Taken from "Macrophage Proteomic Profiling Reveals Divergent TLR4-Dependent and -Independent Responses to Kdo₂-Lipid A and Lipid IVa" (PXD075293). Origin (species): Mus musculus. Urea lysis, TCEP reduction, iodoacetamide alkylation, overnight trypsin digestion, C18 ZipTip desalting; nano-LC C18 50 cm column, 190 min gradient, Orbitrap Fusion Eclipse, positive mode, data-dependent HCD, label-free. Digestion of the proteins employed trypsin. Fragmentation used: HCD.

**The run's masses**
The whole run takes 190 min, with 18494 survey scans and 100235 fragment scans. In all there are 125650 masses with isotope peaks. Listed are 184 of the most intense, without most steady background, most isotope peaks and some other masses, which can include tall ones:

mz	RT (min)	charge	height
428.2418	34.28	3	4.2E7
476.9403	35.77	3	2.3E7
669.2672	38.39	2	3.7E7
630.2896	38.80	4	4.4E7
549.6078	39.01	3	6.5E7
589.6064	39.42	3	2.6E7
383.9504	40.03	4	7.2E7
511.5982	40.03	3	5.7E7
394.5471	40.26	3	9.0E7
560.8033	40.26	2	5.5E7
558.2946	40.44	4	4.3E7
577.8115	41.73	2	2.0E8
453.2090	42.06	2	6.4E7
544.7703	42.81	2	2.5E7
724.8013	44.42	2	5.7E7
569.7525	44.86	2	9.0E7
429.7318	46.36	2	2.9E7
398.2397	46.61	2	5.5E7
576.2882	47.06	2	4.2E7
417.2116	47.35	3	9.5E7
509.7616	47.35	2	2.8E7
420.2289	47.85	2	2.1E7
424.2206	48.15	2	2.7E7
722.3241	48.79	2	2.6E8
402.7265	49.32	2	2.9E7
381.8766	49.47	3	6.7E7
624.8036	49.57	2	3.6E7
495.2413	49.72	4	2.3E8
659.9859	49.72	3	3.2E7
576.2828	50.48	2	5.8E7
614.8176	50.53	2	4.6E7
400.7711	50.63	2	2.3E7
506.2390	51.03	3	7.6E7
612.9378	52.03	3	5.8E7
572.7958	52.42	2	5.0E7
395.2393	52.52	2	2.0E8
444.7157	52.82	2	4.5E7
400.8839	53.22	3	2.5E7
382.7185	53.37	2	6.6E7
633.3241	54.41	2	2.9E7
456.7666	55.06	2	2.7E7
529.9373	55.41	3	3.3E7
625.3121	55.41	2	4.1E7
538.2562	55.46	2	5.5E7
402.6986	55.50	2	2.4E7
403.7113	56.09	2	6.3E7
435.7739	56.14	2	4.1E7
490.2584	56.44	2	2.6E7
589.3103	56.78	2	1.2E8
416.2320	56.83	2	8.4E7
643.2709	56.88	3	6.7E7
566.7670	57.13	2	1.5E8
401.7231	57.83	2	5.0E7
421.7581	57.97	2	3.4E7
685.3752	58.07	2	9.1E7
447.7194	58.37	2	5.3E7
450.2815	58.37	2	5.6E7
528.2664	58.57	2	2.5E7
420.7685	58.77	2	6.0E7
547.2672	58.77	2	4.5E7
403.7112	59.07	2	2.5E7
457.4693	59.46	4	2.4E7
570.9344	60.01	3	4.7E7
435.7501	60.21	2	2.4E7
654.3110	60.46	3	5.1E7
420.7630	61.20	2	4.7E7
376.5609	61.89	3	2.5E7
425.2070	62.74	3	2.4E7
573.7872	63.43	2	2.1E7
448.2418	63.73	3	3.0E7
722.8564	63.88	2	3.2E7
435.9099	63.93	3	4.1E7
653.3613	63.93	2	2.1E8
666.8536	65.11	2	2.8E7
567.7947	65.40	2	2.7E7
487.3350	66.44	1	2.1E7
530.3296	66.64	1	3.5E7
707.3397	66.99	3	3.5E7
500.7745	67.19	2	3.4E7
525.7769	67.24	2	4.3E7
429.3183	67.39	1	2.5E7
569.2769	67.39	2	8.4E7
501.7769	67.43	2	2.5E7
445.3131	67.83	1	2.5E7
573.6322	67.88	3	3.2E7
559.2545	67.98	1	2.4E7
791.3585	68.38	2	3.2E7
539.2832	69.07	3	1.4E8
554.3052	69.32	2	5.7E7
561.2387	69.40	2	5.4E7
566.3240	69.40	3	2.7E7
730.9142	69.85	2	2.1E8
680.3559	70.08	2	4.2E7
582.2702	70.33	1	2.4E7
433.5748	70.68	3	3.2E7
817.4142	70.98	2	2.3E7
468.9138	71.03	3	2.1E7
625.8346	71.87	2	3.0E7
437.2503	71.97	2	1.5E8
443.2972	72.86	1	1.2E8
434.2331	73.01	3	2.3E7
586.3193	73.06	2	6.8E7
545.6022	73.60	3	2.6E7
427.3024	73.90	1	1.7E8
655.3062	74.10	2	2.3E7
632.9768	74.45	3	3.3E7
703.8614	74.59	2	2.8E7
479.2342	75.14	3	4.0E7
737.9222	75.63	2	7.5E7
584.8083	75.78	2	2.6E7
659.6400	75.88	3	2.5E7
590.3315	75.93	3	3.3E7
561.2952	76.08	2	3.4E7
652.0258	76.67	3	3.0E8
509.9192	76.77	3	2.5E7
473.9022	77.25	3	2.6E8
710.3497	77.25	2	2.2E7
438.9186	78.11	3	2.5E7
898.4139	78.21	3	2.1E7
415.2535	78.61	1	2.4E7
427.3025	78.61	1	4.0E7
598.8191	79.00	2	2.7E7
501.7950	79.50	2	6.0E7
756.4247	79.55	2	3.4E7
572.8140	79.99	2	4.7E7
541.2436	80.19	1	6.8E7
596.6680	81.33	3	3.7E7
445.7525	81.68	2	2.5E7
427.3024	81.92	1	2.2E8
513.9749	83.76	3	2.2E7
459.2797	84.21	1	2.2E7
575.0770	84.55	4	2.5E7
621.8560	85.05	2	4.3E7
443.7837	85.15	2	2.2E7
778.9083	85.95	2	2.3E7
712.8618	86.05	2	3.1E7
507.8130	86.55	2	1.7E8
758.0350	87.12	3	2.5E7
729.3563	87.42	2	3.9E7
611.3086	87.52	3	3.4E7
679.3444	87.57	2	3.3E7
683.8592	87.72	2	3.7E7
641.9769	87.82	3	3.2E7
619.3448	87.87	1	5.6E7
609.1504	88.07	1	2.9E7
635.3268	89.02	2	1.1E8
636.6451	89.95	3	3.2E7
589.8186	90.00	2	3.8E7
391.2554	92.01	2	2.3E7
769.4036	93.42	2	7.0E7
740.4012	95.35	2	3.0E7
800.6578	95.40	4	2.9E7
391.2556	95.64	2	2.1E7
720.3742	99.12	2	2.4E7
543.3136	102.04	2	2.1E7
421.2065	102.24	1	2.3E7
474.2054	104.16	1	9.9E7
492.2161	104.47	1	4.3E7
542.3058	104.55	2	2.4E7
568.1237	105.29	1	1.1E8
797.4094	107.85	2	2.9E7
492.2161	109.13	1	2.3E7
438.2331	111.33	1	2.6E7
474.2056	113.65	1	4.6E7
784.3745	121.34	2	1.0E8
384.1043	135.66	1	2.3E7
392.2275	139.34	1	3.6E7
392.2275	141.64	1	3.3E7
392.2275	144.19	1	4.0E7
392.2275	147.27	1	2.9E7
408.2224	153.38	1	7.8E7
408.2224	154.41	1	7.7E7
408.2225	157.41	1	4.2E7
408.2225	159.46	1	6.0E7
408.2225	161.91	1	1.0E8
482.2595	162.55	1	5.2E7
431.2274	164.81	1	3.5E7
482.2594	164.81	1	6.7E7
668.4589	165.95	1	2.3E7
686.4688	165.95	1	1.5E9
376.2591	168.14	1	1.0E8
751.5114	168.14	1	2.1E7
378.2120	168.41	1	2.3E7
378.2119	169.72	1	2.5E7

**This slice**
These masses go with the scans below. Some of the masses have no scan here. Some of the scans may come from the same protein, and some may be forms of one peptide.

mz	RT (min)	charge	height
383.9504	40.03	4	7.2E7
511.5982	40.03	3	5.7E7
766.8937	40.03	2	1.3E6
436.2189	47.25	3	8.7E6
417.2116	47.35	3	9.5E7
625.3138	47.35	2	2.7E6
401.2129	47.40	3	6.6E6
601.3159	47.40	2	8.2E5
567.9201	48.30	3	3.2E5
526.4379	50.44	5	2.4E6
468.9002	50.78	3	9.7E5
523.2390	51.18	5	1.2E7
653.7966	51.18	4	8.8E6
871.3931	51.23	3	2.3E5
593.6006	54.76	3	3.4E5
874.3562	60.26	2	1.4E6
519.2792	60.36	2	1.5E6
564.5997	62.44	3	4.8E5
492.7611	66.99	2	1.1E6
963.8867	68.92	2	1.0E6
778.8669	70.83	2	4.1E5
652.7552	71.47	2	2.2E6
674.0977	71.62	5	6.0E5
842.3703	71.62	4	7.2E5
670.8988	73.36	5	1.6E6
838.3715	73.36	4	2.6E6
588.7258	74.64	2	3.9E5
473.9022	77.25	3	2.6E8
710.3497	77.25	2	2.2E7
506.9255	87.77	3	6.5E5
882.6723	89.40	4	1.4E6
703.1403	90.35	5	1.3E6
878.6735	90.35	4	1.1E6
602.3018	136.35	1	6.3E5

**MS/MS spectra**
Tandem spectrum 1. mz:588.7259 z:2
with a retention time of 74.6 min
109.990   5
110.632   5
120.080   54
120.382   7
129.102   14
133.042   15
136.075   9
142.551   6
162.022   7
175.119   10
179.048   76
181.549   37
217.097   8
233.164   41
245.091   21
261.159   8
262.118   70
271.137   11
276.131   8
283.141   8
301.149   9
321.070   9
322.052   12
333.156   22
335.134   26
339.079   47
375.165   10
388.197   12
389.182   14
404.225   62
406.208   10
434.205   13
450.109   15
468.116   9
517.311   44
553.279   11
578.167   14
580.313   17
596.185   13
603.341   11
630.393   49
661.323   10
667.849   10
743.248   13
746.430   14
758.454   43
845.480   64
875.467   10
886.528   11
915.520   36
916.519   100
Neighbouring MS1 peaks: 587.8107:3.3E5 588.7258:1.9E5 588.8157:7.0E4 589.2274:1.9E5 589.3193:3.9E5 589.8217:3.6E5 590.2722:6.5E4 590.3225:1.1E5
Annotation: 179.048 y1 +C[Carbamidomethyl] | 339.079 y2 +C[Carbamidomethyl] | 468.116 y3 +E | 596.185 y4 +Q | 743.248 y5 +F | 335.134 b3 +YNG | 434.205 b4 +V | 321.070 y2-H2O | 450.109 y3-H2O | 578.167 y4-H2O | 406.208 a4 | 271.137 NGV internal | 120.080 imm. F | 133.042 imm. C(cam) | 136.075 imm. Y
Peptide call: YNGVFQEC[Carbamidomethyl]C[Carbamidomethyl]
Estimated confidence: 99%
Protein: Albumin (ALB, P02769, Bos taurus), a common contaminant

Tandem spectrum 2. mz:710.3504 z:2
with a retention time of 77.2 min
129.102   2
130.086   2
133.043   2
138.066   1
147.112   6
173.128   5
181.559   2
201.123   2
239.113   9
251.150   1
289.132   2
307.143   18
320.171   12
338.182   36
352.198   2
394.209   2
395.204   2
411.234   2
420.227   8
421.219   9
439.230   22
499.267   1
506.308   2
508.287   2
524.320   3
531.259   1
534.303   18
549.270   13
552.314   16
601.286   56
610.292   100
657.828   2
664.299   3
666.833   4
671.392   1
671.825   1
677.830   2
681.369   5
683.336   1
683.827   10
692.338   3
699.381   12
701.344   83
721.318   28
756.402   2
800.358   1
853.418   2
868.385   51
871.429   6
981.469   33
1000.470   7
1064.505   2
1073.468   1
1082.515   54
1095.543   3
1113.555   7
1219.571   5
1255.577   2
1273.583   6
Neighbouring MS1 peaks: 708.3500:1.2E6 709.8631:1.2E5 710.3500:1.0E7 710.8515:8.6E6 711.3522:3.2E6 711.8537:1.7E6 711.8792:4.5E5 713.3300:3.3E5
Annotation: 147.112 y1 +K | 307.143 y2 +C[Carbamidomethyl] | 420.227 y3 +L | 549.270 y4 +E | 664.299 y5 +D | 721.318 y6 +G | 868.385 y7 +F | 981.469 y8 +L | 1082.515 y9 +T | 1219.571 y10 +H | 610.292 y10++ | 666.833 y11++ +L | 201.123 b2 +SL | 338.182 b3 +H | 439.230 b4 +T | 552.314 b5 +L | 699.381 b6 +F | 756.402 b7 +G | 871.429 b8 +D | 1000.470 b9 +E | 1113.555 b10 +L | 1273.583 b11 +C[Carbamidomethyl] | 129.102 y1-H2O | 130.086 y1-NH3 | 289.132 y2-H2O | 531.259 y4-H2O | 1064.505 y9-H2O | 601.286 y10-H2O++ | 657.828 y11-H2O++ | 320.171 b3-H2O | 421.219 b4-H2O | 534.303 b5-H2O | 681.369 b6-H2O | 853.418 b8-H2O | 1095.543 b10-H2O | 1255.577 b11-H2O | 173.128 a2 | 411.234 a4 | 524.320 a5 | 701.344 p-H2O++ | 239.113 HT internal | 251.150 LH internal | 352.198 LHT internal | 499.267 HTLF internal | 133.043 imm. C(cam)
Peptide call: SLHTLFGDELC[Carbamidomethyl]K
Estimated confidence: 99%
Protein: Albumin (ALB, P02769, Bos taurus), a common contaminant

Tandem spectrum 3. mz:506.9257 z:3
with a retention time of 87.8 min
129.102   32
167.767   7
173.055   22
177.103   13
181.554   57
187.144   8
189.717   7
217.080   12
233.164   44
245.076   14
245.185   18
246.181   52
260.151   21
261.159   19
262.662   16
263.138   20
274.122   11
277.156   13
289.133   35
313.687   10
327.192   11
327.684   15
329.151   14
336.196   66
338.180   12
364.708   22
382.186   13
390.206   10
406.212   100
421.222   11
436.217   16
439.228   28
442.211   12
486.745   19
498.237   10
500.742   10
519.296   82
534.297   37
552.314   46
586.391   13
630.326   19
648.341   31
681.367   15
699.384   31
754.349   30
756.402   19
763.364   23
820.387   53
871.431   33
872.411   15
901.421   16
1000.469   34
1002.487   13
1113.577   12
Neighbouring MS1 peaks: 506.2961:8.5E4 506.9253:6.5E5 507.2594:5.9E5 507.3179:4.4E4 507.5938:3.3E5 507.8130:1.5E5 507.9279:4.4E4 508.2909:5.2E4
Against scan 2, this peptide measures about 99.07 Da heavier. Shared peaks include that scan's b3, b4, b5, b6, b7, b8 and b9. Moved by the same mass: scan 2's y1 to 246.181 (y2 here), y2 to 406.212 (y3 here), y3 to 519.296 (y4 here), y4 to 648.341 (y5 here), y5 to 763.364 (y6 here).
Annotation: 246.181 y2 +KV | 406.212 y3 +C[Carbamidomethyl] | 519.296 y4 +L | 260.151 y4++ | 648.341 y5 +E | 763.364 y6 +D | 382.186 y6++ | 820.387 y7 +G | 338.180 b3 +SLH | 439.228 b4 +T | 552.314 b5 +L | 699.384 b6 +F | 756.402 b7 +G | 871.431 b8 +D | 436.217 b8++ | 1000.469 b9 +E | 500.742 b9++ | 630.326 y5-H2O | 421.222 b4-H2O | 534.297 b5-H2O | 681.367 b6-H2O | 173.055 GD internal | 217.080 DE-CO internal | 233.164 LF-CO internal | 245.076 DE internal | 261.159 LF internal | 274.122 LC[Carbamidomethyl] internal | 289.133 C[Carbamidomethyl]K internal
Peptide call: SLHTLFGDELC[Carbamidomethyl]KV
Estimated confidence: 99%
Protein: Albumin (ALB, P02769, Bos taurus), a common contaminant

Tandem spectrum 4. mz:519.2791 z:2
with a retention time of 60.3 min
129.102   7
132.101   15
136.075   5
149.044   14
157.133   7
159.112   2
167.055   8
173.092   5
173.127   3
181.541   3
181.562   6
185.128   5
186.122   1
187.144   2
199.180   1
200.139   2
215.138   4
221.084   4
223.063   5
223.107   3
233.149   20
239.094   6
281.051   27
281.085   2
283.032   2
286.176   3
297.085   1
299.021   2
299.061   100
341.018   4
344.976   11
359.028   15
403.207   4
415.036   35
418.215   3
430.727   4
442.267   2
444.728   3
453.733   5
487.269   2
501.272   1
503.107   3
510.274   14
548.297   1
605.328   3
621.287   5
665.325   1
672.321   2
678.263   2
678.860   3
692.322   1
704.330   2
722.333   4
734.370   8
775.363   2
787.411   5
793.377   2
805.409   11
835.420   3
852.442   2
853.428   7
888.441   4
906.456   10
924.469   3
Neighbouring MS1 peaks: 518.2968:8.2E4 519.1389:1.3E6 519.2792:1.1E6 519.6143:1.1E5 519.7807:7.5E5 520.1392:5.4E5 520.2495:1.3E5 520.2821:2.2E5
Annotation: 132.101 y1 +L | 233.149 y2 +T | 853.428 y7 | 924.469 y8 +A | 185.128 b2 +LA | 442.267 b4 +KE | 605.328 b5 +Y | 734.370 b6 +E | 805.409 b7 +A | 403.207 b7++ | 906.456 b8 +T | 453.733 b8++ | 215.138 y2-H2O | 286.176 y3-H2O | 835.420 y7-H2O | 418.215 y7-H2O++ | 888.441 b8-H2O | 444.728 b8-H2O++ | 157.133 a2 | 510.274 p-H2O++ | 136.075 imm. Y
Peptide call: LAKEYEATL
Estimated confidence: 99%
Protein: Albumin (ALB, P02769, Bos taurus), a common contaminant

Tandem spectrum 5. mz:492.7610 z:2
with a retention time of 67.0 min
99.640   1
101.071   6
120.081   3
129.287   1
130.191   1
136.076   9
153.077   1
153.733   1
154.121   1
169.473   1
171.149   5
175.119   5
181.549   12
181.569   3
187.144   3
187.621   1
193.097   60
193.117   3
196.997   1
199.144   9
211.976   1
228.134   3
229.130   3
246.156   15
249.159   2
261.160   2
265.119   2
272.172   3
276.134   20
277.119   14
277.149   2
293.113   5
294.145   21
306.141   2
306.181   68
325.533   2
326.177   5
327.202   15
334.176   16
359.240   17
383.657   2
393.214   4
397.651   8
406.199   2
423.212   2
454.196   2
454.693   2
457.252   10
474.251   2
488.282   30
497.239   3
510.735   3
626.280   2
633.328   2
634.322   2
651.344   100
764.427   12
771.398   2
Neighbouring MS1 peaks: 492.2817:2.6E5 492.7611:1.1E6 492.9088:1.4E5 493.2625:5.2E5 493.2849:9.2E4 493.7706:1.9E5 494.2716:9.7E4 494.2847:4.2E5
Annotation: 175.119 y1 +R | 246.156 y2 +A | 359.240 y3 +I | 488.282 y4 +E | 651.344 y5 +Y | 326.177 y5++ | 764.427 y6 +L | 334.176 b2 +[Carbamidomethyl]-YL | 497.239 b3 +Y | 626.280 b4 +E | 229.130 y2-NH3 | 633.328 y5-H2O | 634.322 y5-NH3 | 193.097 a1 | 306.181 a2 | 265.119 YE-CO internal | 293.113 YE internal | 406.199 LYE internal | 136.076 imm. Y
Peptide call: [Carbamidomethyl]-YLYEIAR
Estimated confidence: 85%
Not ruled out: other (15%)
Protein: Albumin (ALB, P02769, Bos taurus), a common contaminant

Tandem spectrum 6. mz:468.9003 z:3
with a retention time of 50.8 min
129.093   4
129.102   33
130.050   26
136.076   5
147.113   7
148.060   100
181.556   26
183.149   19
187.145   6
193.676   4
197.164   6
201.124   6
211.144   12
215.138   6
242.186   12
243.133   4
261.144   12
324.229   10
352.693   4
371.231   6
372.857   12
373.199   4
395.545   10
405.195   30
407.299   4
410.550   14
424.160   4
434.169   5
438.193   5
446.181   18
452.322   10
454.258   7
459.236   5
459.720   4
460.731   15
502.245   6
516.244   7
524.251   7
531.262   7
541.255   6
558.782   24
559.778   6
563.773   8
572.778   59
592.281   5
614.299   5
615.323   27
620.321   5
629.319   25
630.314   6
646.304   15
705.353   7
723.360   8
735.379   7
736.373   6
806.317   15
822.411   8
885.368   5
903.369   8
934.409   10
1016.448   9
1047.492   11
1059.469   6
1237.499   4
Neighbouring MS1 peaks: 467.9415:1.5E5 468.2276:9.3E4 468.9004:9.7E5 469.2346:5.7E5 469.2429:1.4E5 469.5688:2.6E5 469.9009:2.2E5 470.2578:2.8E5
Annotation: 148.060 y1 +E | 261.144 y2 +L | 646.304 y10++ | 242.186 b2 +LK | 371.231 b3 +E | 531.262 b4 +C[Carbamidomethyl] | 806.317 b6 +C[Carbamidomethyl]D | 934.409 b7 +K | 572.778 b9++ +PL | 629.319 b10++ +L | 130.050 y1-H2O | 243.133 y2-H2O | 1016.448 y8-H2O | 563.773 b9-H2O++ | 183.149 PL-CO internal | 211.144 PL internal | 324.229 PLL internal | 452.322 KPLL internal
Peptide call: LKEC[Carbamidomethyl]C[Carbamidomethyl]DKPLLE
Estimated confidence: 99%
Protein: Albumin (ALB, P02769, Bos taurus), a common contaminant

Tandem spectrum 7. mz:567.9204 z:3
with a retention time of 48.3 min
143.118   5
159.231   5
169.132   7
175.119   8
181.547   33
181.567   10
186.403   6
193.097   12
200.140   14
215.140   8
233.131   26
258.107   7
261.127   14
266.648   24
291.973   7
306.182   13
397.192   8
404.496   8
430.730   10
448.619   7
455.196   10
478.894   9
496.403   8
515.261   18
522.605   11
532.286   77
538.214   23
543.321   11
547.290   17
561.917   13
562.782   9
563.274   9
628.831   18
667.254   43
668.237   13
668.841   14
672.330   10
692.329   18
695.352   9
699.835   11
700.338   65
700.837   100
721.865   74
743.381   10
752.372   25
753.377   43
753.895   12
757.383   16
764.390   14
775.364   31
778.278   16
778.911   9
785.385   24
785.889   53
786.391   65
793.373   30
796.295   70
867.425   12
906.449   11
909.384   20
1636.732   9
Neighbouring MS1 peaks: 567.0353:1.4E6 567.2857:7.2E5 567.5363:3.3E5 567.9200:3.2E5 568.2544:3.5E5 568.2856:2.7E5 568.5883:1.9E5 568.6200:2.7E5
Annotation: 538.214 y4 | 667.254 y5 +E | 796.295 y6 +E | 909.384 y7 +L | 455.196 y7++ | 200.140 b2 +AK | 692.329 b6 | 793.373 b7 +T | 397.192 b7++ | 906.449 b8 +L | 778.278 y6-H2O | 775.364 b7-H2O | 561.917 p-H2O+++
Peptide call: AKEYEATLEEC[Carbamidomethyl]C[Carbamidomethyl]AK
Estimated confidence: 90%
Protein: Albumin (ALB, P02769, Bos taurus), a common contaminant

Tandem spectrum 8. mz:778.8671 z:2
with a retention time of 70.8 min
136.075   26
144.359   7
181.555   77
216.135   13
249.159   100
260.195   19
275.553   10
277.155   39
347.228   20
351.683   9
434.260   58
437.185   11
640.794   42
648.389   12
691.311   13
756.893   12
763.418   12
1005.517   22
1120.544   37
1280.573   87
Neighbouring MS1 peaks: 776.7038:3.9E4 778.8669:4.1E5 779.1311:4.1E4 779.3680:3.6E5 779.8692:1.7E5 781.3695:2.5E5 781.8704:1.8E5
Annotation: 260.195 y2 +KL | 347.228 y3 +S | 434.260 y4 +S | 648.389 y6 +TI | 763.418 y7 +D | 1005.517 y9 +NQ | 1120.544 y10 +D | 1280.573 y11 +C[Carbamidomethyl] | 640.794 y11++ | 277.155 b2 +YI | 437.185 b3 +C[Carbamidomethyl] | 249.159 a2 | 216.135 SK internal | 136.075 imm. Y
Peptide call: YIC[Carbamidomethyl]DNQDTISSKL
Estimated confidence: 99%
Protein: Albumin (ALB, P02769, Bos taurus), a common contaminant

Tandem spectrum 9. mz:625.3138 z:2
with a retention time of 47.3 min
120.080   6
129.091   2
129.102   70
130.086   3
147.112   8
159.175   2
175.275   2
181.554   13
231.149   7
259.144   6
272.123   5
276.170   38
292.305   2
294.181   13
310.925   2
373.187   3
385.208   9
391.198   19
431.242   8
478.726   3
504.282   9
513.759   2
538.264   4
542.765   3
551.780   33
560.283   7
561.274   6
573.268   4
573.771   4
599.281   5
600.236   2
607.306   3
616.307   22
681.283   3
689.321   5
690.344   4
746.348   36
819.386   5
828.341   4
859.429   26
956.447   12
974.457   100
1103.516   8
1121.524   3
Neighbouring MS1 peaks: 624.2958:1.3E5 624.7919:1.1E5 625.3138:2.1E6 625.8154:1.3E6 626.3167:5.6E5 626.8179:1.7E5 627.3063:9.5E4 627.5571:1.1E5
Annotation: 147.112 y1 +K | 294.181 y2 +F | 431.242 y3 +H | 560.283 y4 +E | 689.321 y5 +E | 746.348 y6 +G | 859.429 y7 +L | 974.457 y8 +D | 551.780 y9++ +K | 276.170 b2 +FK | 391.198 b3 +D | 504.282 b4 +L | 690.344 b6 +GE | 819.386 b7 +E | 956.447 b8 +H | 478.726 b8++ | 1103.516 b9 +F | 129.102 y1-H2O | 130.086 y1-NH3 | 259.144 b2-NH3 | 373.187 b3-H2O | 616.307 p-H2O++ | 120.080 imm. F
Peptide call: FKDLGEEHFK
Estimated confidence: 99%
Protein: Albumin (ALB, P02769, Bos taurus), a common contaminant

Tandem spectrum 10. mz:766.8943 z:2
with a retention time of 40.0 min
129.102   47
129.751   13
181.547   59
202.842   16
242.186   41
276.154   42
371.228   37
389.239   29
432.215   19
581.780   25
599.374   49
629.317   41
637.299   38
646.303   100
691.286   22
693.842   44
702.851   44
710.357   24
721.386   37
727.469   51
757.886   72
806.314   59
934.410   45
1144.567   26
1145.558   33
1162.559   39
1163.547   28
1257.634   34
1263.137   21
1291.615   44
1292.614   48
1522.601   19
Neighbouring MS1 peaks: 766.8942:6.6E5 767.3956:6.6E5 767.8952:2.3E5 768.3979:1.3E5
Against scan 6, the neutral mass is about 128.09 Da heavier. The peaks in common include that scan's b2, b3, b6, b7 and b10++. Moved by the same mass, divided by the ion's charge: scan 6's y1 to 276.154 (y2 here), y2 to 389.239 (y3 here), y10++ to 710.357 (y11++ here).
Annotation: 276.154 y2 +EK | 389.239 y3 +L | 599.374 y5 +PL | 727.469 y6 +K | 1162.559 y9 +C[Carbamidomethyl]C[Carbamidomethyl]D | 581.780 y9++ | 1291.615 y10 +E | 646.303 y10++ | 710.357 y11++ +K | 242.186 b2 +LK | 371.228 b3 +E | 691.286 b5 +C[Carbamidomethyl]C[Carbamidomethyl] | 806.314 b6 +D | 934.410 b7 +K | 1257.634 b10 +PLL | 629.317 b10++ | 693.842 b11++ +E | 129.102 y1-H2O | 637.299 y10-H2O++ | 757.886 p-H2O++ | 1292.614 y10 M+1
Peptide call: LKEC[Carbamidomethyl]C[Carbamidomethyl]DKPLLEK
Estimated confidence: 99%
Protein: Albumin (ALB, P02769, Bos taurus), a common contaminant

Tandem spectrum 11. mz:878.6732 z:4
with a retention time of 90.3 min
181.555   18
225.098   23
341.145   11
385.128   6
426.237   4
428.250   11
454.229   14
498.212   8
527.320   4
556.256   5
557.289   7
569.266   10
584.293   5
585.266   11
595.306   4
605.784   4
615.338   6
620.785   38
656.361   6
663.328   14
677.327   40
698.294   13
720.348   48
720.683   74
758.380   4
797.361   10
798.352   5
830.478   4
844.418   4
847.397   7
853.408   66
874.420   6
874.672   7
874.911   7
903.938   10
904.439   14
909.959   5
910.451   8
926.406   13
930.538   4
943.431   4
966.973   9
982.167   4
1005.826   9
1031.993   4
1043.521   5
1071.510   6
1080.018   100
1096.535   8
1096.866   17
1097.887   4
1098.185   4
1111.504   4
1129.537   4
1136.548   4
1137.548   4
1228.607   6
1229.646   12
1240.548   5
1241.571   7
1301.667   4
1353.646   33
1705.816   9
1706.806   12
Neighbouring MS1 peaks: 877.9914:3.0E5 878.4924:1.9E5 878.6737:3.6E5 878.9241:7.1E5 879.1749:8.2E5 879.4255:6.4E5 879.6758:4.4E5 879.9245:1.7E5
Annotation: 1111.504 y9 | 556.256 y9++ | 1705.816 y15 | 853.408 y15++ | 909.959 y16++ +L | 966.973 y17++ +N | 1080.018 y19++ +PE | 720.348 y19+++ | 1136.548 y20++ +I | 1096.535 y29+++ | 225.098 b2 +SH | 385.128 b3 +C[Carbamidomethyl] | 498.212 b4 +I | 698.294 b6 +AE | 797.361 b7 +V | 926.406 b8 +E | 585.266 b10++ +KD | 1240.548 b11 +A | 620.785 b11++ | 1353.646 b12 +I | 677.327 b12++ | 847.397 b15++ +PEN | 903.938 b16++ +L | 1071.510 y19-NH3++ | 874.420 p-NH3++++ | 341.145 PEN internal | 428.250 KDAI internal | 454.229 IPEN internal | 595.306 PPLTAD internal | 720.683 y19+++ M+1 | 874.672 p-NH3++++ M+1 | 904.439 b16++ M+1 | 1096.866 y29+++ M+1 | 1706.806 y15 M+1
Peptide call: SHC[Carbamidomethyl]IAEVEKDAIPENLPPLTADFAEDKDVC[Carbamidomethyl]K
Estimated confidence: 90%
Protein: Albumin (ALB, P02769, Bos taurus), a common contaminant

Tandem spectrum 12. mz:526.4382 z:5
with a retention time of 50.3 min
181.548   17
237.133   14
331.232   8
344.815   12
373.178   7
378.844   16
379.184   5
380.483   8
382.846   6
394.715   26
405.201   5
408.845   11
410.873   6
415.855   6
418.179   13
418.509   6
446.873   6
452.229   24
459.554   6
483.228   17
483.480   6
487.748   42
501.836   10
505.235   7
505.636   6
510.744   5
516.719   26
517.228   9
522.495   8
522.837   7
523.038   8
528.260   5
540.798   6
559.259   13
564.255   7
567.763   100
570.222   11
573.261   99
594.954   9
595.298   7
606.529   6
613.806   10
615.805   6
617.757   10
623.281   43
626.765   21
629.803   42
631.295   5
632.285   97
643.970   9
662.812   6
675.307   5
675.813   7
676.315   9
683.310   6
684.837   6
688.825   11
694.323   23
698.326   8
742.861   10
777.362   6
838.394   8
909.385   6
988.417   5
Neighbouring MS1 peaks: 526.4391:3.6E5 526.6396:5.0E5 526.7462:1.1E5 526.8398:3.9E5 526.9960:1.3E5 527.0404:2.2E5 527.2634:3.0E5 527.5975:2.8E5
Annotation: 331.232 y3 +LAK | 394.715 y7++ | 452.229 y8++ +D | 487.748 y9++ +A | 567.763 y10++ +C[Carbamidomethyl] | 378.844 y10+++ | 632.285 y11++ +E | 688.825 y12++ +L | 459.554 y12+++ | 237.133 b2 +VH | 570.222 b9++ | 380.483 b9+++ | 626.765 b10++ +L | 418.179 b10+++ | 683.310 b11++ +L | 623.281 y11-H2O++ | 617.757 b10-H2O++ | 522.837 p-H2O^5 | 523.038 p-NH3^5
Peptide call: VHKEC[Carbamidomethyl]C[Carbamidomethyl]H[Oxidation]GDLLEC[Carbamidomethyl]ADDRADLAK
Estimated confidence: 35%
Not ruled out: other (65%)
Protein: Albumin (ALB, P02769, Bos taurus), a common contaminant, if the peptide is right

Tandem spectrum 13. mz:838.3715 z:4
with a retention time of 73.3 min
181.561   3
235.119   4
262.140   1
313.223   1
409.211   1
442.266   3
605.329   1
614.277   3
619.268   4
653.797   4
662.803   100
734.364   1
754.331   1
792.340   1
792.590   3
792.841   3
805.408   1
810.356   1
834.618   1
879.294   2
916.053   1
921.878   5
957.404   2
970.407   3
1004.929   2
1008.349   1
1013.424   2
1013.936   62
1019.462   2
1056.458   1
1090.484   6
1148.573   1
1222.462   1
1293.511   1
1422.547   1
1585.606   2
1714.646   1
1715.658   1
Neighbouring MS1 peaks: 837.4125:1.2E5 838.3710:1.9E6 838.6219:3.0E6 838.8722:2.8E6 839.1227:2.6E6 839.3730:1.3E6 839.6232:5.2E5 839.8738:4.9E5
Compared with scan 4, this peptide measures about 2312.91 Da heavier. Recurring here: scan 4's b4, b5, b6 and b7.
Annotation: 262.140 y2 +DK | 409.211 y3 +F | 1019.462 y8 | 1090.484 y9 +A | 614.277 y10++ +H | 662.803 y11++ +P | 957.404 y16++ | 916.053 y23+++ | 970.407 y24+++ +Y | 1013.424 y25+++ +E | 792.340 y26++++ +K | 313.223 b3 +LAK | 442.266 b4 +E | 605.329 b5 +Y | 734.364 b6 +E | 805.408 b7 +A | 1148.573 b10 +TLE | 1013.936 b17++ | 754.331 b19+++ +PH | 653.797 y11-H2O++ | 1004.929 b17-H2O++ | 235.119 PH internal | 792.590 y26++++ M+1 | 792.841 y26++++ M+2
Peptide call: LAKEYEATLEEC[Carbamidomethyl]C[Carbamidomethyl]AKDDPHAC[Carbamidomethyl]YSTVFDK
Estimated confidence: 90%
Protein: Albumin (ALB, P02769, Bos taurus), a common contaminant

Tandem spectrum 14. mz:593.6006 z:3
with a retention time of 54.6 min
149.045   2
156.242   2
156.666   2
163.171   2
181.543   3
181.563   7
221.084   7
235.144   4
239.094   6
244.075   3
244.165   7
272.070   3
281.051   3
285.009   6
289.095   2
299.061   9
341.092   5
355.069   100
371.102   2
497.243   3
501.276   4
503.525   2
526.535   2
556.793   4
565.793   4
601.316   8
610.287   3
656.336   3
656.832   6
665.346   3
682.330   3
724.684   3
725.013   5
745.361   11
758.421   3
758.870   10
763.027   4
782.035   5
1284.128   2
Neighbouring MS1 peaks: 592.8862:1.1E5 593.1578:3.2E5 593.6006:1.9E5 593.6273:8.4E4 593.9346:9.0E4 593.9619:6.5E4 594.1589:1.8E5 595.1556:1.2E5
Annotation: 244.165 y2 +PK | 758.421 y7 | 501.276 y9++ +DK | 565.793 y10++ +E | 601.316 y11++ +A | 665.346 y12++ +Q | 745.361 y13++ +C[Carbamidomethyl] | 497.243 y13+++ | 556.793 y10-H2O++ | 656.336 y12-H2O++ | 656.832 y12-NH3++ | 272.070 b2-H2O | 289.095 GAC[Carbamidomethyl] internal
Peptide call: EC[Carbamidomethyl]C[Carbamidomethyl]QAEDKGAC[Carbamidomethyl]LLPK
Estimated confidence: 99%
Protein: Albumin (ALB, P02769, Bos taurus), a common contaminant

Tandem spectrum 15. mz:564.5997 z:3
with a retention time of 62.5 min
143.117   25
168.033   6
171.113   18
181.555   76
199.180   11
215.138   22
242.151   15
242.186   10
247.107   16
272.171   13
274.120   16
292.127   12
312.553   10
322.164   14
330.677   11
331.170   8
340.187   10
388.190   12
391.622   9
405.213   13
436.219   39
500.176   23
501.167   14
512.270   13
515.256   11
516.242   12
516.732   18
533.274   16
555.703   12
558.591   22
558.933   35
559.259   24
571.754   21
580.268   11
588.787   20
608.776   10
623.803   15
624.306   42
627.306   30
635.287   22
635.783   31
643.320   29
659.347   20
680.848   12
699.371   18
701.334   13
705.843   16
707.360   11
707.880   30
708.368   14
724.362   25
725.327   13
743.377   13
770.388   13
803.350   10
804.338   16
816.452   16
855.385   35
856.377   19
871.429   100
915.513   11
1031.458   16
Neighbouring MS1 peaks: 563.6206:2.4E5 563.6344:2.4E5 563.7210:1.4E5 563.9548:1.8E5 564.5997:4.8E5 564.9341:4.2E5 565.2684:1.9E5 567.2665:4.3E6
Annotation: 627.306 y5 | 871.429 y7 +PF | 436.219 y7++ | 1031.458 y8 +C[Carbamidomethyl] | 516.242 y8++ | 580.268 y9++ +Q | 292.127 b2 +QY | 405.213 b3 +L | 533.274 b4 +Q | 571.754 y9-NH3++ | 635.287 y10-H2O++ | 635.783 y10-NH3++ | 274.120 b2-H2O | 388.190 b3-NH3 | 515.256 b4-H2O | 643.320 b5-H2O | 803.350 b6-H2O | 804.338 b6-NH3 | 558.591 p-H2O+++ | 558.933 p-NH3+++ | 725.327 PFDEHV internal
Peptide call: QYLQQC[Carbamidomethyl]PFDEHVK
Estimated confidence: 99%
Protein: Albumin (ALB, P02769, Bos taurus), a common contaminant

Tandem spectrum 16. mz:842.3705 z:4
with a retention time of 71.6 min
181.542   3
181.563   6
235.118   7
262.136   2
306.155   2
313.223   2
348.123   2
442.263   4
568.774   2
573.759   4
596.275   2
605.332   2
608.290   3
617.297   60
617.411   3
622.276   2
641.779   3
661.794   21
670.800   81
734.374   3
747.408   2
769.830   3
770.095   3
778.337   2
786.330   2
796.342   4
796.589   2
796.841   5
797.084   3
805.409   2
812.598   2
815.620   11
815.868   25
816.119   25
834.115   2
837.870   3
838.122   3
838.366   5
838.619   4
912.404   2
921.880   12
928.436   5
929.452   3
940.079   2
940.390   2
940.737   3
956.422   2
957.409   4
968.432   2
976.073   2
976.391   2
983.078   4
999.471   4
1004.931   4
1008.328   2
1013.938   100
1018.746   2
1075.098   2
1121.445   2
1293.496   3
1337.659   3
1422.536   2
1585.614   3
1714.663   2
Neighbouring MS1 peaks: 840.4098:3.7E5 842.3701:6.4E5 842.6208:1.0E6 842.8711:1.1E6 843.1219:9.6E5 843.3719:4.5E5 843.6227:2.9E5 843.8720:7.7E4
Annotation: 262.136 y2 +DK | 622.276 y10++ | 670.800 y11++ +P | 1018.746 y25+++ | 796.342 y26++++ +K | 313.223 b3 +LAK | 442.263 b4 +E | 605.332 b5 +Y | 734.374 b6 +E | 805.409 b7 +A | 956.422 b16++ | 1013.938 b17++ +D | 661.794 y11-H2O++ | 1004.931 b17-H2O++ | 837.870 p-H2O++++ | 838.122 p-NH3++++ | 796.589 y26++++ M+1 | 796.841 y26++++ M+2 | 838.366 p-NH3++++ M+1 | 838.619 p-NH3++++ M+2
Peptide call: LAKEYEATLEEC[Carbamidomethyl]C[Carbamidomethyl]AKDDPH[Oxidation]AC[Carbamidomethyl]YSTVFDK
Estimated confidence: 25%
Not ruled out: LAKEYEATLEEC[Carbamidomethyl]C[Carbamidomethyl]AKDDP[Oxidation]HAC[Carbamidomethyl]YSTVFDK (5%); other (70%)
The peaks do not settle the modification site.
Protein: Albumin (ALB, P02769, Bos taurus), a common contaminant, if the peptide is right

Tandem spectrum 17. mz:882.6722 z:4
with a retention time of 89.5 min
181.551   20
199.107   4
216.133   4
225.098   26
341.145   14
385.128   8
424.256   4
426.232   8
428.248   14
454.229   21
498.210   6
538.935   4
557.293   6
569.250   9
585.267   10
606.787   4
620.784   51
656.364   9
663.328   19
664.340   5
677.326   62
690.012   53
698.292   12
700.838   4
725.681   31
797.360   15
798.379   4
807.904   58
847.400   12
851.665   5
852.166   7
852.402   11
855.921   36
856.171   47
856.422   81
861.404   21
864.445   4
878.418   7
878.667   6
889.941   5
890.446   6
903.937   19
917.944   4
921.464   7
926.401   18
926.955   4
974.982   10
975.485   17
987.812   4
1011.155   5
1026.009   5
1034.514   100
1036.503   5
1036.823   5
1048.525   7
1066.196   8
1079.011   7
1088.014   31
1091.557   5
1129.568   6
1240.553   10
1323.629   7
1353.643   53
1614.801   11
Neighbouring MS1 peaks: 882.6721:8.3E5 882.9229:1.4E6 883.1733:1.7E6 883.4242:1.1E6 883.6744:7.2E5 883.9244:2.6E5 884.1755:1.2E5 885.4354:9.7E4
Annotation: 861.404 y15++ | 917.944 y16++ +L | 1088.014 y19++ +PEN | 725.681 y19+++ | 1048.525 y28+++ | 225.098 b2 +SH | 385.128 b3 +C[Carbamidomethyl] | 498.210 b4 +I | 569.250 b5 +A | 698.292 b6 +E | 797.360 b7 +V | 926.401 b8 +E | 585.267 b10++ +KD | 1240.553 b11 +A | 620.784 b11++ | 1353.643 b12 +I | 677.326 b12++ | 847.400 b15++ +PEN | 903.937 b16++ +L | 852.402 y15-H2O++ | 1079.011 y19-H2O++ | 878.418 p-NH3++++ | 341.145 PEN internal | 428.248 KDAI internal | 454.229 IPEN internal | 878.667 p-NH3++++ M+1
Peptide call: SHC[Carbamidomethyl]IAEVEKDAIPENLPP[Oxidation]LTADFAEDKDVC[Carbamidomethyl]K
Estimated confidence: 15%
Not ruled out: SHC[Carbamidomethyl]IAEVEKDAIPENLP[Oxidation]PLTADFAEDKDVC[Carbamidomethyl]K (15%); other (70%)
The peaks do not settle the modification site.
Protein: Albumin (ALB, P02769, Bos taurus), a common contaminant, if the peptide is right

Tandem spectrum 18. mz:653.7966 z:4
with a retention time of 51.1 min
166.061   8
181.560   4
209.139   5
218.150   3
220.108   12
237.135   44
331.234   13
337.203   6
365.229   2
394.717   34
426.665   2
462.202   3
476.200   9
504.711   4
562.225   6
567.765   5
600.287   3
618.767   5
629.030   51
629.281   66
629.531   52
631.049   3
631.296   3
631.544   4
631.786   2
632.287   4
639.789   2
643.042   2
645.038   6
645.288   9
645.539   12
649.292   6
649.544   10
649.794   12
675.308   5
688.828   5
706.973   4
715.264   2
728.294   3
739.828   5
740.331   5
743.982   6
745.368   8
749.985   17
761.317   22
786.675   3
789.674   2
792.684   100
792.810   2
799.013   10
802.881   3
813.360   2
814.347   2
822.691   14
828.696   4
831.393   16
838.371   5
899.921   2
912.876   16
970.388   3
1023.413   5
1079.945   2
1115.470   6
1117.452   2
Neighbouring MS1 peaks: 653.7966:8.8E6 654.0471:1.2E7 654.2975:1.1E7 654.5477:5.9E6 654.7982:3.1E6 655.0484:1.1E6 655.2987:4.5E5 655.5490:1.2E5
Annotation: 218.150 y2 +AK | 331.234 y3 +L | 337.203 y6++ +RAD | 394.717 y7++ +D | 567.765 y10++ +C[Carbamidomethyl]AD | 632.287 y11++ +E | 688.828 y12++ +L | 745.368 y13++ +L | 802.881 y14++ +D | 831.393 y15++ +G | 899.921 y16++ +H | 600.287 y16+++ | 706.973 y18+++ +C[Carbamidomethyl]C[Carbamidomethyl] | 749.985 y19+++ +E | 792.684 y20+++ +K | 838.371 y21+++ +H | 629.030 y21++++ | 237.135 b2 +VH | 365.229 b3 +K | 476.200 b7++ | 504.711 b8++ +G | 562.225 b9++ +D | 618.767 b10++ +L | 675.308 b11++ +L | 739.828 b12++ +E | 912.876 b15++ +C[Carbamidomethyl]AD | 970.388 b16++ +D | 761.317 b19+++ +RAD | 799.013 b20+++ +L | 822.691 b21+++ +A | 1115.470 y19-H2O++ | 209.139 a2 | 649.292 p-H2O++++ | 649.544 p-NH3++++ | 629.281 y21++++ M+1 | 629.531 y21++++ M+2 | 649.794 p-NH3++++ M+1 | 740.331 b12++ M+1
Peptide call: VHKEC[Carbamidomethyl]C[Carbamidomethyl]HGDLLEC[Carbamidomethyl]ADDRADLAK
Estimated confidence: 99%
Protein: Albumin (ALB, P02769, Bos taurus), a common contaminant

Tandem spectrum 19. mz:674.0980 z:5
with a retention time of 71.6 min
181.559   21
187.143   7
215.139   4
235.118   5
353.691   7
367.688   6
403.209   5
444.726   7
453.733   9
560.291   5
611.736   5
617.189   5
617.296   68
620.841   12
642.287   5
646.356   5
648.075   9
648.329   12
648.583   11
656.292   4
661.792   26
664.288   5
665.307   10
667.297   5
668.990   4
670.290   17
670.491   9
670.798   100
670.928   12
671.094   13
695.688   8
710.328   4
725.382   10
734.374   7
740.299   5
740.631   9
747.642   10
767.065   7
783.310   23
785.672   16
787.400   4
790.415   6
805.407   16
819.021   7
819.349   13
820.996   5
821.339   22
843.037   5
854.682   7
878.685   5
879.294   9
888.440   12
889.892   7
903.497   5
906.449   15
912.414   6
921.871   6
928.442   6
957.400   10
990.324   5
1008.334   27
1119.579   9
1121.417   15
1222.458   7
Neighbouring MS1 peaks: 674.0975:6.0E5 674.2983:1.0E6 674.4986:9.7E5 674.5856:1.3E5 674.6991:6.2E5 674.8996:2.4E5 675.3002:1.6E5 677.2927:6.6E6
Annotation: 670.798 y11++ | 740.299 y18+++ | 783.310 y19+++ +E | 820.996 y20+++ +L | 854.682 y21+++ +T | 734.374 b6 | 367.688 b6++ | 805.407 b7 +A | 403.209 b7++ | 906.449 b8 +T | 453.733 b8++ | 661.792 y11-H2O++ | 787.400 b7-H2O | 888.440 b8-H2O | 444.726 b8-H2O++ | 710.328 b12-H2O++ | 889.892 b15-H2O++ | 670.491 p-H2O^5 | 740.631 y18+++ M+1
Peptide call: LAKEYEATLEEC[Carbamidomethyl]C[Carbamidomethyl]AKDDP[Oxidation]HAC[Carbamidomethyl]YSTVFDK
Estimated confidence: 15%
Not ruled out: LAKEYEATLEEC[Carbamidomethyl]C[Carbamidomethyl]AKDDPH[Oxidation]AC[Carbamidomethyl]YSTVFDK (10%); other (75%)
The peaks do not settle the modification site.
Protein: Albumin (ALB, P02769, Bos taurus), a common contaminant, if the peptide is right

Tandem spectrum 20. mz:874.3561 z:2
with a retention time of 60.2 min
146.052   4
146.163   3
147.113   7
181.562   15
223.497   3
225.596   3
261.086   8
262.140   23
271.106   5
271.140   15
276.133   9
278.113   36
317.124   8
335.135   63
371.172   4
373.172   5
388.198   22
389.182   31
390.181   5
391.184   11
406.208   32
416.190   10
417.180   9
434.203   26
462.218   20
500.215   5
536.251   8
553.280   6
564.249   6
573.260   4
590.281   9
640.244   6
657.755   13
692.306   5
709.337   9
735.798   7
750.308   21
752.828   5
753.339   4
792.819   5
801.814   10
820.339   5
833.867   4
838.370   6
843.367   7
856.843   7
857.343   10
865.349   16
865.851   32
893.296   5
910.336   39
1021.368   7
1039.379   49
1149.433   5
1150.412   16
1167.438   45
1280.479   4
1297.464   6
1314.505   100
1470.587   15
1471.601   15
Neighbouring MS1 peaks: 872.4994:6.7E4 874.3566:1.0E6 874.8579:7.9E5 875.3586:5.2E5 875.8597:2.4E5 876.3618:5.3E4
Relative to scan 1, the neutral mass is about 571.26 Da heavier. Recurring here: scan 1's b3 and b4. Moved by the same mass: that scan's y1 to 750.308 (y6 here), y2 to 910.336 (y7 here), y3 to 1039.379 (y8 here), y4 to 1167.438 (y9 here), y5 to 1314.505 (y10 here).
Annotation: 147.113 y1 +K | 262.140 y2 +D | 391.184 y3 +E | 462.218 y4 +A | 590.281 y5 +Q | 750.308 y6 +C[Carbamidomethyl] | 910.336 y7 +C[Carbamidomethyl] | 1039.379 y8 +E | 1167.438 y9 +Q | 1314.505 y10 +F | 657.755 y10++ | 1470.587 y12 +GV | 735.798 y12++ | 792.819 y13++ +N | 278.113 b2 +YN | 335.135 b3 +G | 434.203 b4 +V | 709.337 b6 +FQ | 838.370 b7 +E | 373.172 y3-H2O | 1021.368 y8-H2O | 1149.433 y9-H2O | 1150.412 y9-NH3 | 261.086 b2-NH3 | 317.124 b3-H2O | 416.190 b4-H2O | 417.180 b4-NH3 | 564.249 b5-NH3 | 692.306 b6-NH3 | 406.208 a4 | 865.349 p-H2O++ | 271.140 NGV internal | 276.133 FQ internal | 865.851 p-H2O++ M+1 | 1471.601 y12 M+1
Peptide call: YNGVFQEC[Carbamidomethyl]C[Carbamidomethyl]QAEDK
Estimated confidence: 99%
Protein: Albumin (ALB, P02769, Bos taurus), a common contaminant

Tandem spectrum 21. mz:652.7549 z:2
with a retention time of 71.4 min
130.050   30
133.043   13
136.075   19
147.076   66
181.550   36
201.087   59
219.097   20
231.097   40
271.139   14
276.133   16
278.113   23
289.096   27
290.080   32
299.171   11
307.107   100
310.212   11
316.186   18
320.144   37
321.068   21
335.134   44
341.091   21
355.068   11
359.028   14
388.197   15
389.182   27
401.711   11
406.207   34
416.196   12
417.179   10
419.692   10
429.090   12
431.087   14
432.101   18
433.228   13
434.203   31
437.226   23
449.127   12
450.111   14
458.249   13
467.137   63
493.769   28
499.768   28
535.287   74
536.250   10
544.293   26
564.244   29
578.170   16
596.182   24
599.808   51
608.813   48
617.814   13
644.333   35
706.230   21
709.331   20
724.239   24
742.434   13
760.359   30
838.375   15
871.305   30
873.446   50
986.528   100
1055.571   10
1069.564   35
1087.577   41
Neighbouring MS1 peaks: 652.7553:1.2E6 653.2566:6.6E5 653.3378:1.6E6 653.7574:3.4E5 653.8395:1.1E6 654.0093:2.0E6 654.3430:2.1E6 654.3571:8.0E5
Compared with scan 1, this peptide measures about 128.06 Da heavier. Shared peaks include that scan's b3 and b4. Shifted by that mass: that scan's y1 to 307.107 (y2 here), y2 to 467.137 (y3 here), y3 to 596.182 (y4 here), y4 to 724.239 (y5 here), y5 to 871.305 (y6 here).
Annotation: 147.076 y1 +Q | 307.107 y2 +C[Carbamidomethyl] | 467.137 y3 +C[Carbamidomethyl] | 596.182 y4 +E | 724.239 y5 +Q | 871.305 y6 +F | 278.113 b2 +YN | 335.134 b3 +G | 434.203 b4 +V | 709.331 b6 +FQ | 838.375 b7 +E | 130.050 y1-NH3 | 289.096 y2-H2O | 290.080 y2-NH3 | 449.127 y3-H2O | 450.111 y3-NH3 | 578.170 y4-H2O | 706.230 y5-H2O | 416.196 b4-H2O | 417.179 b4-NH3 | 564.244 b5-NH3 | 406.207 a4 | 271.139 NGV internal | 133.043 imm. C(cam) | 136.075 imm. Y
Peptide call: YNGVFQEC[Carbamidomethyl]C[Carbamidomethyl]Q
Estimated confidence: 99%
Protein: Albumin (ALB, P02769, Bos taurus), a common contaminant

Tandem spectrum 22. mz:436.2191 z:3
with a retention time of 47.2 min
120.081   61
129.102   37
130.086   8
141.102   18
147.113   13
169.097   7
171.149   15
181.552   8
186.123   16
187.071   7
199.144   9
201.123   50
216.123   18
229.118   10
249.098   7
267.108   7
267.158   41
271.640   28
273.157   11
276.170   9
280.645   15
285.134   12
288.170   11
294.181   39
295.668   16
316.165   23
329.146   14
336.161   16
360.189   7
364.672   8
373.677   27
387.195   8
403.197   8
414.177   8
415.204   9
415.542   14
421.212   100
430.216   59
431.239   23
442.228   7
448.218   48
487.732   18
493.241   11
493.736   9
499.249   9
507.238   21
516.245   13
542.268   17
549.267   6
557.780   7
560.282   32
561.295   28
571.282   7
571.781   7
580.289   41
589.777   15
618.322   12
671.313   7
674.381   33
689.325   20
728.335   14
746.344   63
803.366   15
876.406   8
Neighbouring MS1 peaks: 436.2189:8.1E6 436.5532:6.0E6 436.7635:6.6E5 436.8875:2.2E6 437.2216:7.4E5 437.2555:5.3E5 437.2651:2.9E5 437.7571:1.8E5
Annotation: 147.113 y1 +K | 294.181 y2 +F | 431.239 y3 +H | 216.123 y3++ | 560.282 y4 +E | 280.645 y4++ | 689.325 y5 +E | 746.344 y6 +G | 373.677 y6++ | 430.216 y7++ +L | 487.732 y8++ +D | 580.289 y9++ +K[Carbamidomethyl] | 387.195 y9+++ | 448.218 b3 +FK[Carbamidomethyl]D | 618.322 b5 +LG | 876.406 b7 +EE | 507.238 b8++ +H | 129.102 y1-H2O | 130.086 y1-NH3 | 276.170 y2-H2O | 542.268 y4-H2O | 271.640 y4-H2O++ | 671.313 y5-H2O | 336.161 y5-H2O++ | 728.335 y6-H2O | 364.672 y6-H2O++ | 421.212 y7-H2O++ | 571.282 y9-H2O++ | 571.781 y9-NH3++ | 316.165 b2-NH3 | 187.071 GE internal | 201.123 DL-CO internal | 229.118 DL internal | 249.098 EH-H2O internal | 267.108 EH internal | 285.134 HF internal | 414.177 EHF internal | 120.081 imm. F
Peptide call: FK[Carbamidomethyl]DLGEEHFK
Estimated confidence: 50%
Not ruled out: [Carbamidomethyl]-FKDLGEEHFK (20%); FKD[Carbamidomethyl]LGEEHFK (5%); other (25%)
The peaks do not settle the modification site.
Protein: Albumin (ALB, P02769, Bos taurus), a common contaminant, if the peptide is right

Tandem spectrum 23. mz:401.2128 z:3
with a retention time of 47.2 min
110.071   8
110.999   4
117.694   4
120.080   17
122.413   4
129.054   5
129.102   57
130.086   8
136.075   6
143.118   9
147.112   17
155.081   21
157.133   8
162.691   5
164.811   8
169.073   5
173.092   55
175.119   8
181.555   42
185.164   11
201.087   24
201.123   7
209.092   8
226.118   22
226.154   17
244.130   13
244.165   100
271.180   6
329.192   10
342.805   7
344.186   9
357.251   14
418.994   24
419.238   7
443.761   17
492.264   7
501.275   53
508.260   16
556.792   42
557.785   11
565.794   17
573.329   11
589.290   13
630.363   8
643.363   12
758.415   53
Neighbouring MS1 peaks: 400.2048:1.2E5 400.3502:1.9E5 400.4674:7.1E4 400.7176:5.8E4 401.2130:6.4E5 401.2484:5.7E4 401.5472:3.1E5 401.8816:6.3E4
Compared with scan 14, this peptide measures about 577.16 Da lighter. Shared peaks include that scan's y2, y7, y9++ and y10++.
Annotation: 147.112 y1 +K | 244.165 y2 +P | 357.251 y3 +L | 630.363 y5 +C[Carbamidomethyl]L | 758.415 y7 +GA | 443.761 y8++ +K | 501.275 y9++ +D | 565.794 y10++ +E | 201.087 b2 +AE | 129.102 y1-H2O | 130.086 y1-NH3 | 226.154 y2-H2O | 556.792 y10-H2O++ | 173.092 a2 | 244.130 DK internal
Peptide call: AEDKGAC[Carbamidomethyl]LLPK
Estimated confidence: 99%
Protein: Albumin (ALB, P02769, Bos taurus), a common contaminant

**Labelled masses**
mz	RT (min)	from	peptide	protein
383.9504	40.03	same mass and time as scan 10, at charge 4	LKEC[Carbamidomethyl]C[Carbamidomethyl]DKPLLEK	ALB of Bos taurus, a contaminant
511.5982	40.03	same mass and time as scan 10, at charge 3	LKEC[Carbamidomethyl]C[Carbamidomethyl]DKPLLEK	ALB of Bos taurus, a contaminant
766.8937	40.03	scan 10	LKEC[Carbamidomethyl]C[Carbamidomethyl]DKPLLEK	ALB of Bos taurus, a contaminant
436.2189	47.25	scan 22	FK[Carbamidomethyl]DLGEEHFK (only a guess)	ALB of Bos taurus, a contaminant, if the peptide is right
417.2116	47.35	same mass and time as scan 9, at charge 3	FKDLGEEHFK	ALB of Bos taurus, a contaminant
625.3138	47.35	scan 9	FKDLGEEHFK	ALB of Bos taurus, a contaminant
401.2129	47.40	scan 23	AEDKGAC[Carbamidomethyl]LLPK	ALB of Bos taurus, a contaminant
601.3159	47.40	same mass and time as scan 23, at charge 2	AEDKGAC[Carbamidomethyl]LLPK	ALB of Bos taurus, a contaminant
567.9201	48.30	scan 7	AKEYEATLEEC[Carbamidomethyl]C[Carbamidomethyl]AK	ALB of Bos taurus, a contaminant
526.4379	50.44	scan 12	VHKEC[Carbamidomethyl]C[Carbamidomethyl]H[Oxidation]GDLLEC[Carbamidomethyl]ADDRADLAK (only a guess)	ALB of Bos taurus, a contaminant, if the peptide is right
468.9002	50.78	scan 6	LKEC[Carbamidomethyl]C[Carbamidomethyl]DKPLLE	ALB of Bos taurus, a contaminant
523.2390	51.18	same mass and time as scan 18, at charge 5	VHKEC[Carbamidomethyl]C[Carbamidomethyl]HGDLLEC[Carbamidomethyl]ADDRADLAK	ALB of Bos taurus, a contaminant
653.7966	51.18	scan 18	VHKEC[Carbamidomethyl]C[Carbamidomethyl]HGDLLEC[Carbamidomethyl]ADDRADLAK	ALB of Bos taurus, a contaminant
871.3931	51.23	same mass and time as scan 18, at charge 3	VHKEC[Carbamidomethyl]C[Carbamidomethyl]HGDLLEC[Carbamidomethyl]ADDRADLAK	ALB of Bos taurus, a contaminant
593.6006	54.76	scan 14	EC[Carbamidomethyl]C[Carbamidomethyl]QAEDKGAC[Carbamidomethyl]LLPK	ALB of Bos taurus, a contaminant
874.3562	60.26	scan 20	YNGVFQEC[Carbamidomethyl]C[Carbamidomethyl]QAEDK	ALB of Bos taurus, a contaminant
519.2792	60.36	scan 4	LAKEYEATL	ALB of Bos taurus, a contaminant
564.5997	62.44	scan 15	QYLQQC[Carbamidomethyl]PFDEHVK	ALB of Bos taurus, a contaminant
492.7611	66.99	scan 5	[Carbamidomethyl]-YLYEIAR	ALB of Bos taurus, a contaminant
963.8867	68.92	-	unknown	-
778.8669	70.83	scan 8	YIC[Carbamidomethyl]DNQDTISSKL	ALB of Bos taurus, a contaminant
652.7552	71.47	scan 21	YNGVFQEC[Carbamidomethyl]C[Carbamidomethyl]Q	ALB of Bos taurus, a contaminant
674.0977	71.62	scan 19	LAKEYEATLEEC[Carbamidomethyl]C[Carbamidomethyl]AKDDP[Oxidation]HAC[Carbamidomethyl]YSTVFDK (only a guess)	ALB of Bos taurus, a contaminant, if the peptide is right
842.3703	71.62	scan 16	LAKEYEATLEEC[Carbamidomethyl]C[Carbamidomethyl]AKDDPH[Oxidation]AC[Carbamidomethyl]YSTVFDK (only a guess)	ALB of Bos taurus, a contaminant, if the peptide is right
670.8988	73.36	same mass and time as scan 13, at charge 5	LAKEYEATLEEC[Carbamidomethyl]C[Carbamidomethyl]AKDDPHAC[Carbamidomethyl]YSTVFDK	ALB of Bos taurus, a contaminant
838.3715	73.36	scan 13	LAKEYEATLEEC[Carbamidomethyl]C[Carbamidomethyl]AKDDPHAC[Carbamidomethyl]YSTVFDK	ALB of Bos taurus, a contaminant
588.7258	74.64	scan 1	YNGVFQEC[Carbamidomethyl]C[Carbamidomethyl]	ALB of Bos taurus, a contaminant
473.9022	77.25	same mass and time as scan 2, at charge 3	SLHTLFGDELC[Carbamidomethyl]K	ALB of Bos taurus, a contaminant
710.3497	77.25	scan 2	SLHTLFGDELC[Carbamidomethyl]K	ALB of Bos taurus, a contaminant
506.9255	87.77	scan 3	SLHTLFGDELC[Carbamidomethyl]KV	ALB of Bos taurus, a contaminant
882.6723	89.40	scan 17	SHC[Carbamidomethyl]IAEVEKDAIPENLPP[Oxidation]LTADFAEDKDVC[Carbamidomethyl]K (only a guess)	ALB of Bos taurus, a contaminant, if the peptide is right
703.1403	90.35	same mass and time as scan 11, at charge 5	SHC[Carbamidomethyl]IAEVEKDAIPENLPPLTADFAEDKDVC[Carbamidomethyl]K	ALB of Bos taurus, a contaminant
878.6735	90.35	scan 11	SHC[Carbamidomethyl]IAEVEKDAIPENLPPLTADFAEDKDVC[Carbamidomethyl]K	ALB of Bos taurus, a contaminant
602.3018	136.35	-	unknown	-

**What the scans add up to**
- Scans 1, 2, 3, 4, 5, 6, 7, 8, 9, 10, 11, 13, 14, 15, 18, 20, 21 and 23: 18 peptides of Albumin (ALB, P02769, Bos taurus), a common contaminant. These scans cover residues 35-44, 53-65, 89-101, 161-167, 184-204, 264-340 and 372-399 of its 607 residues. Scans 12, 16, 17, 19 and 22 may belong here too.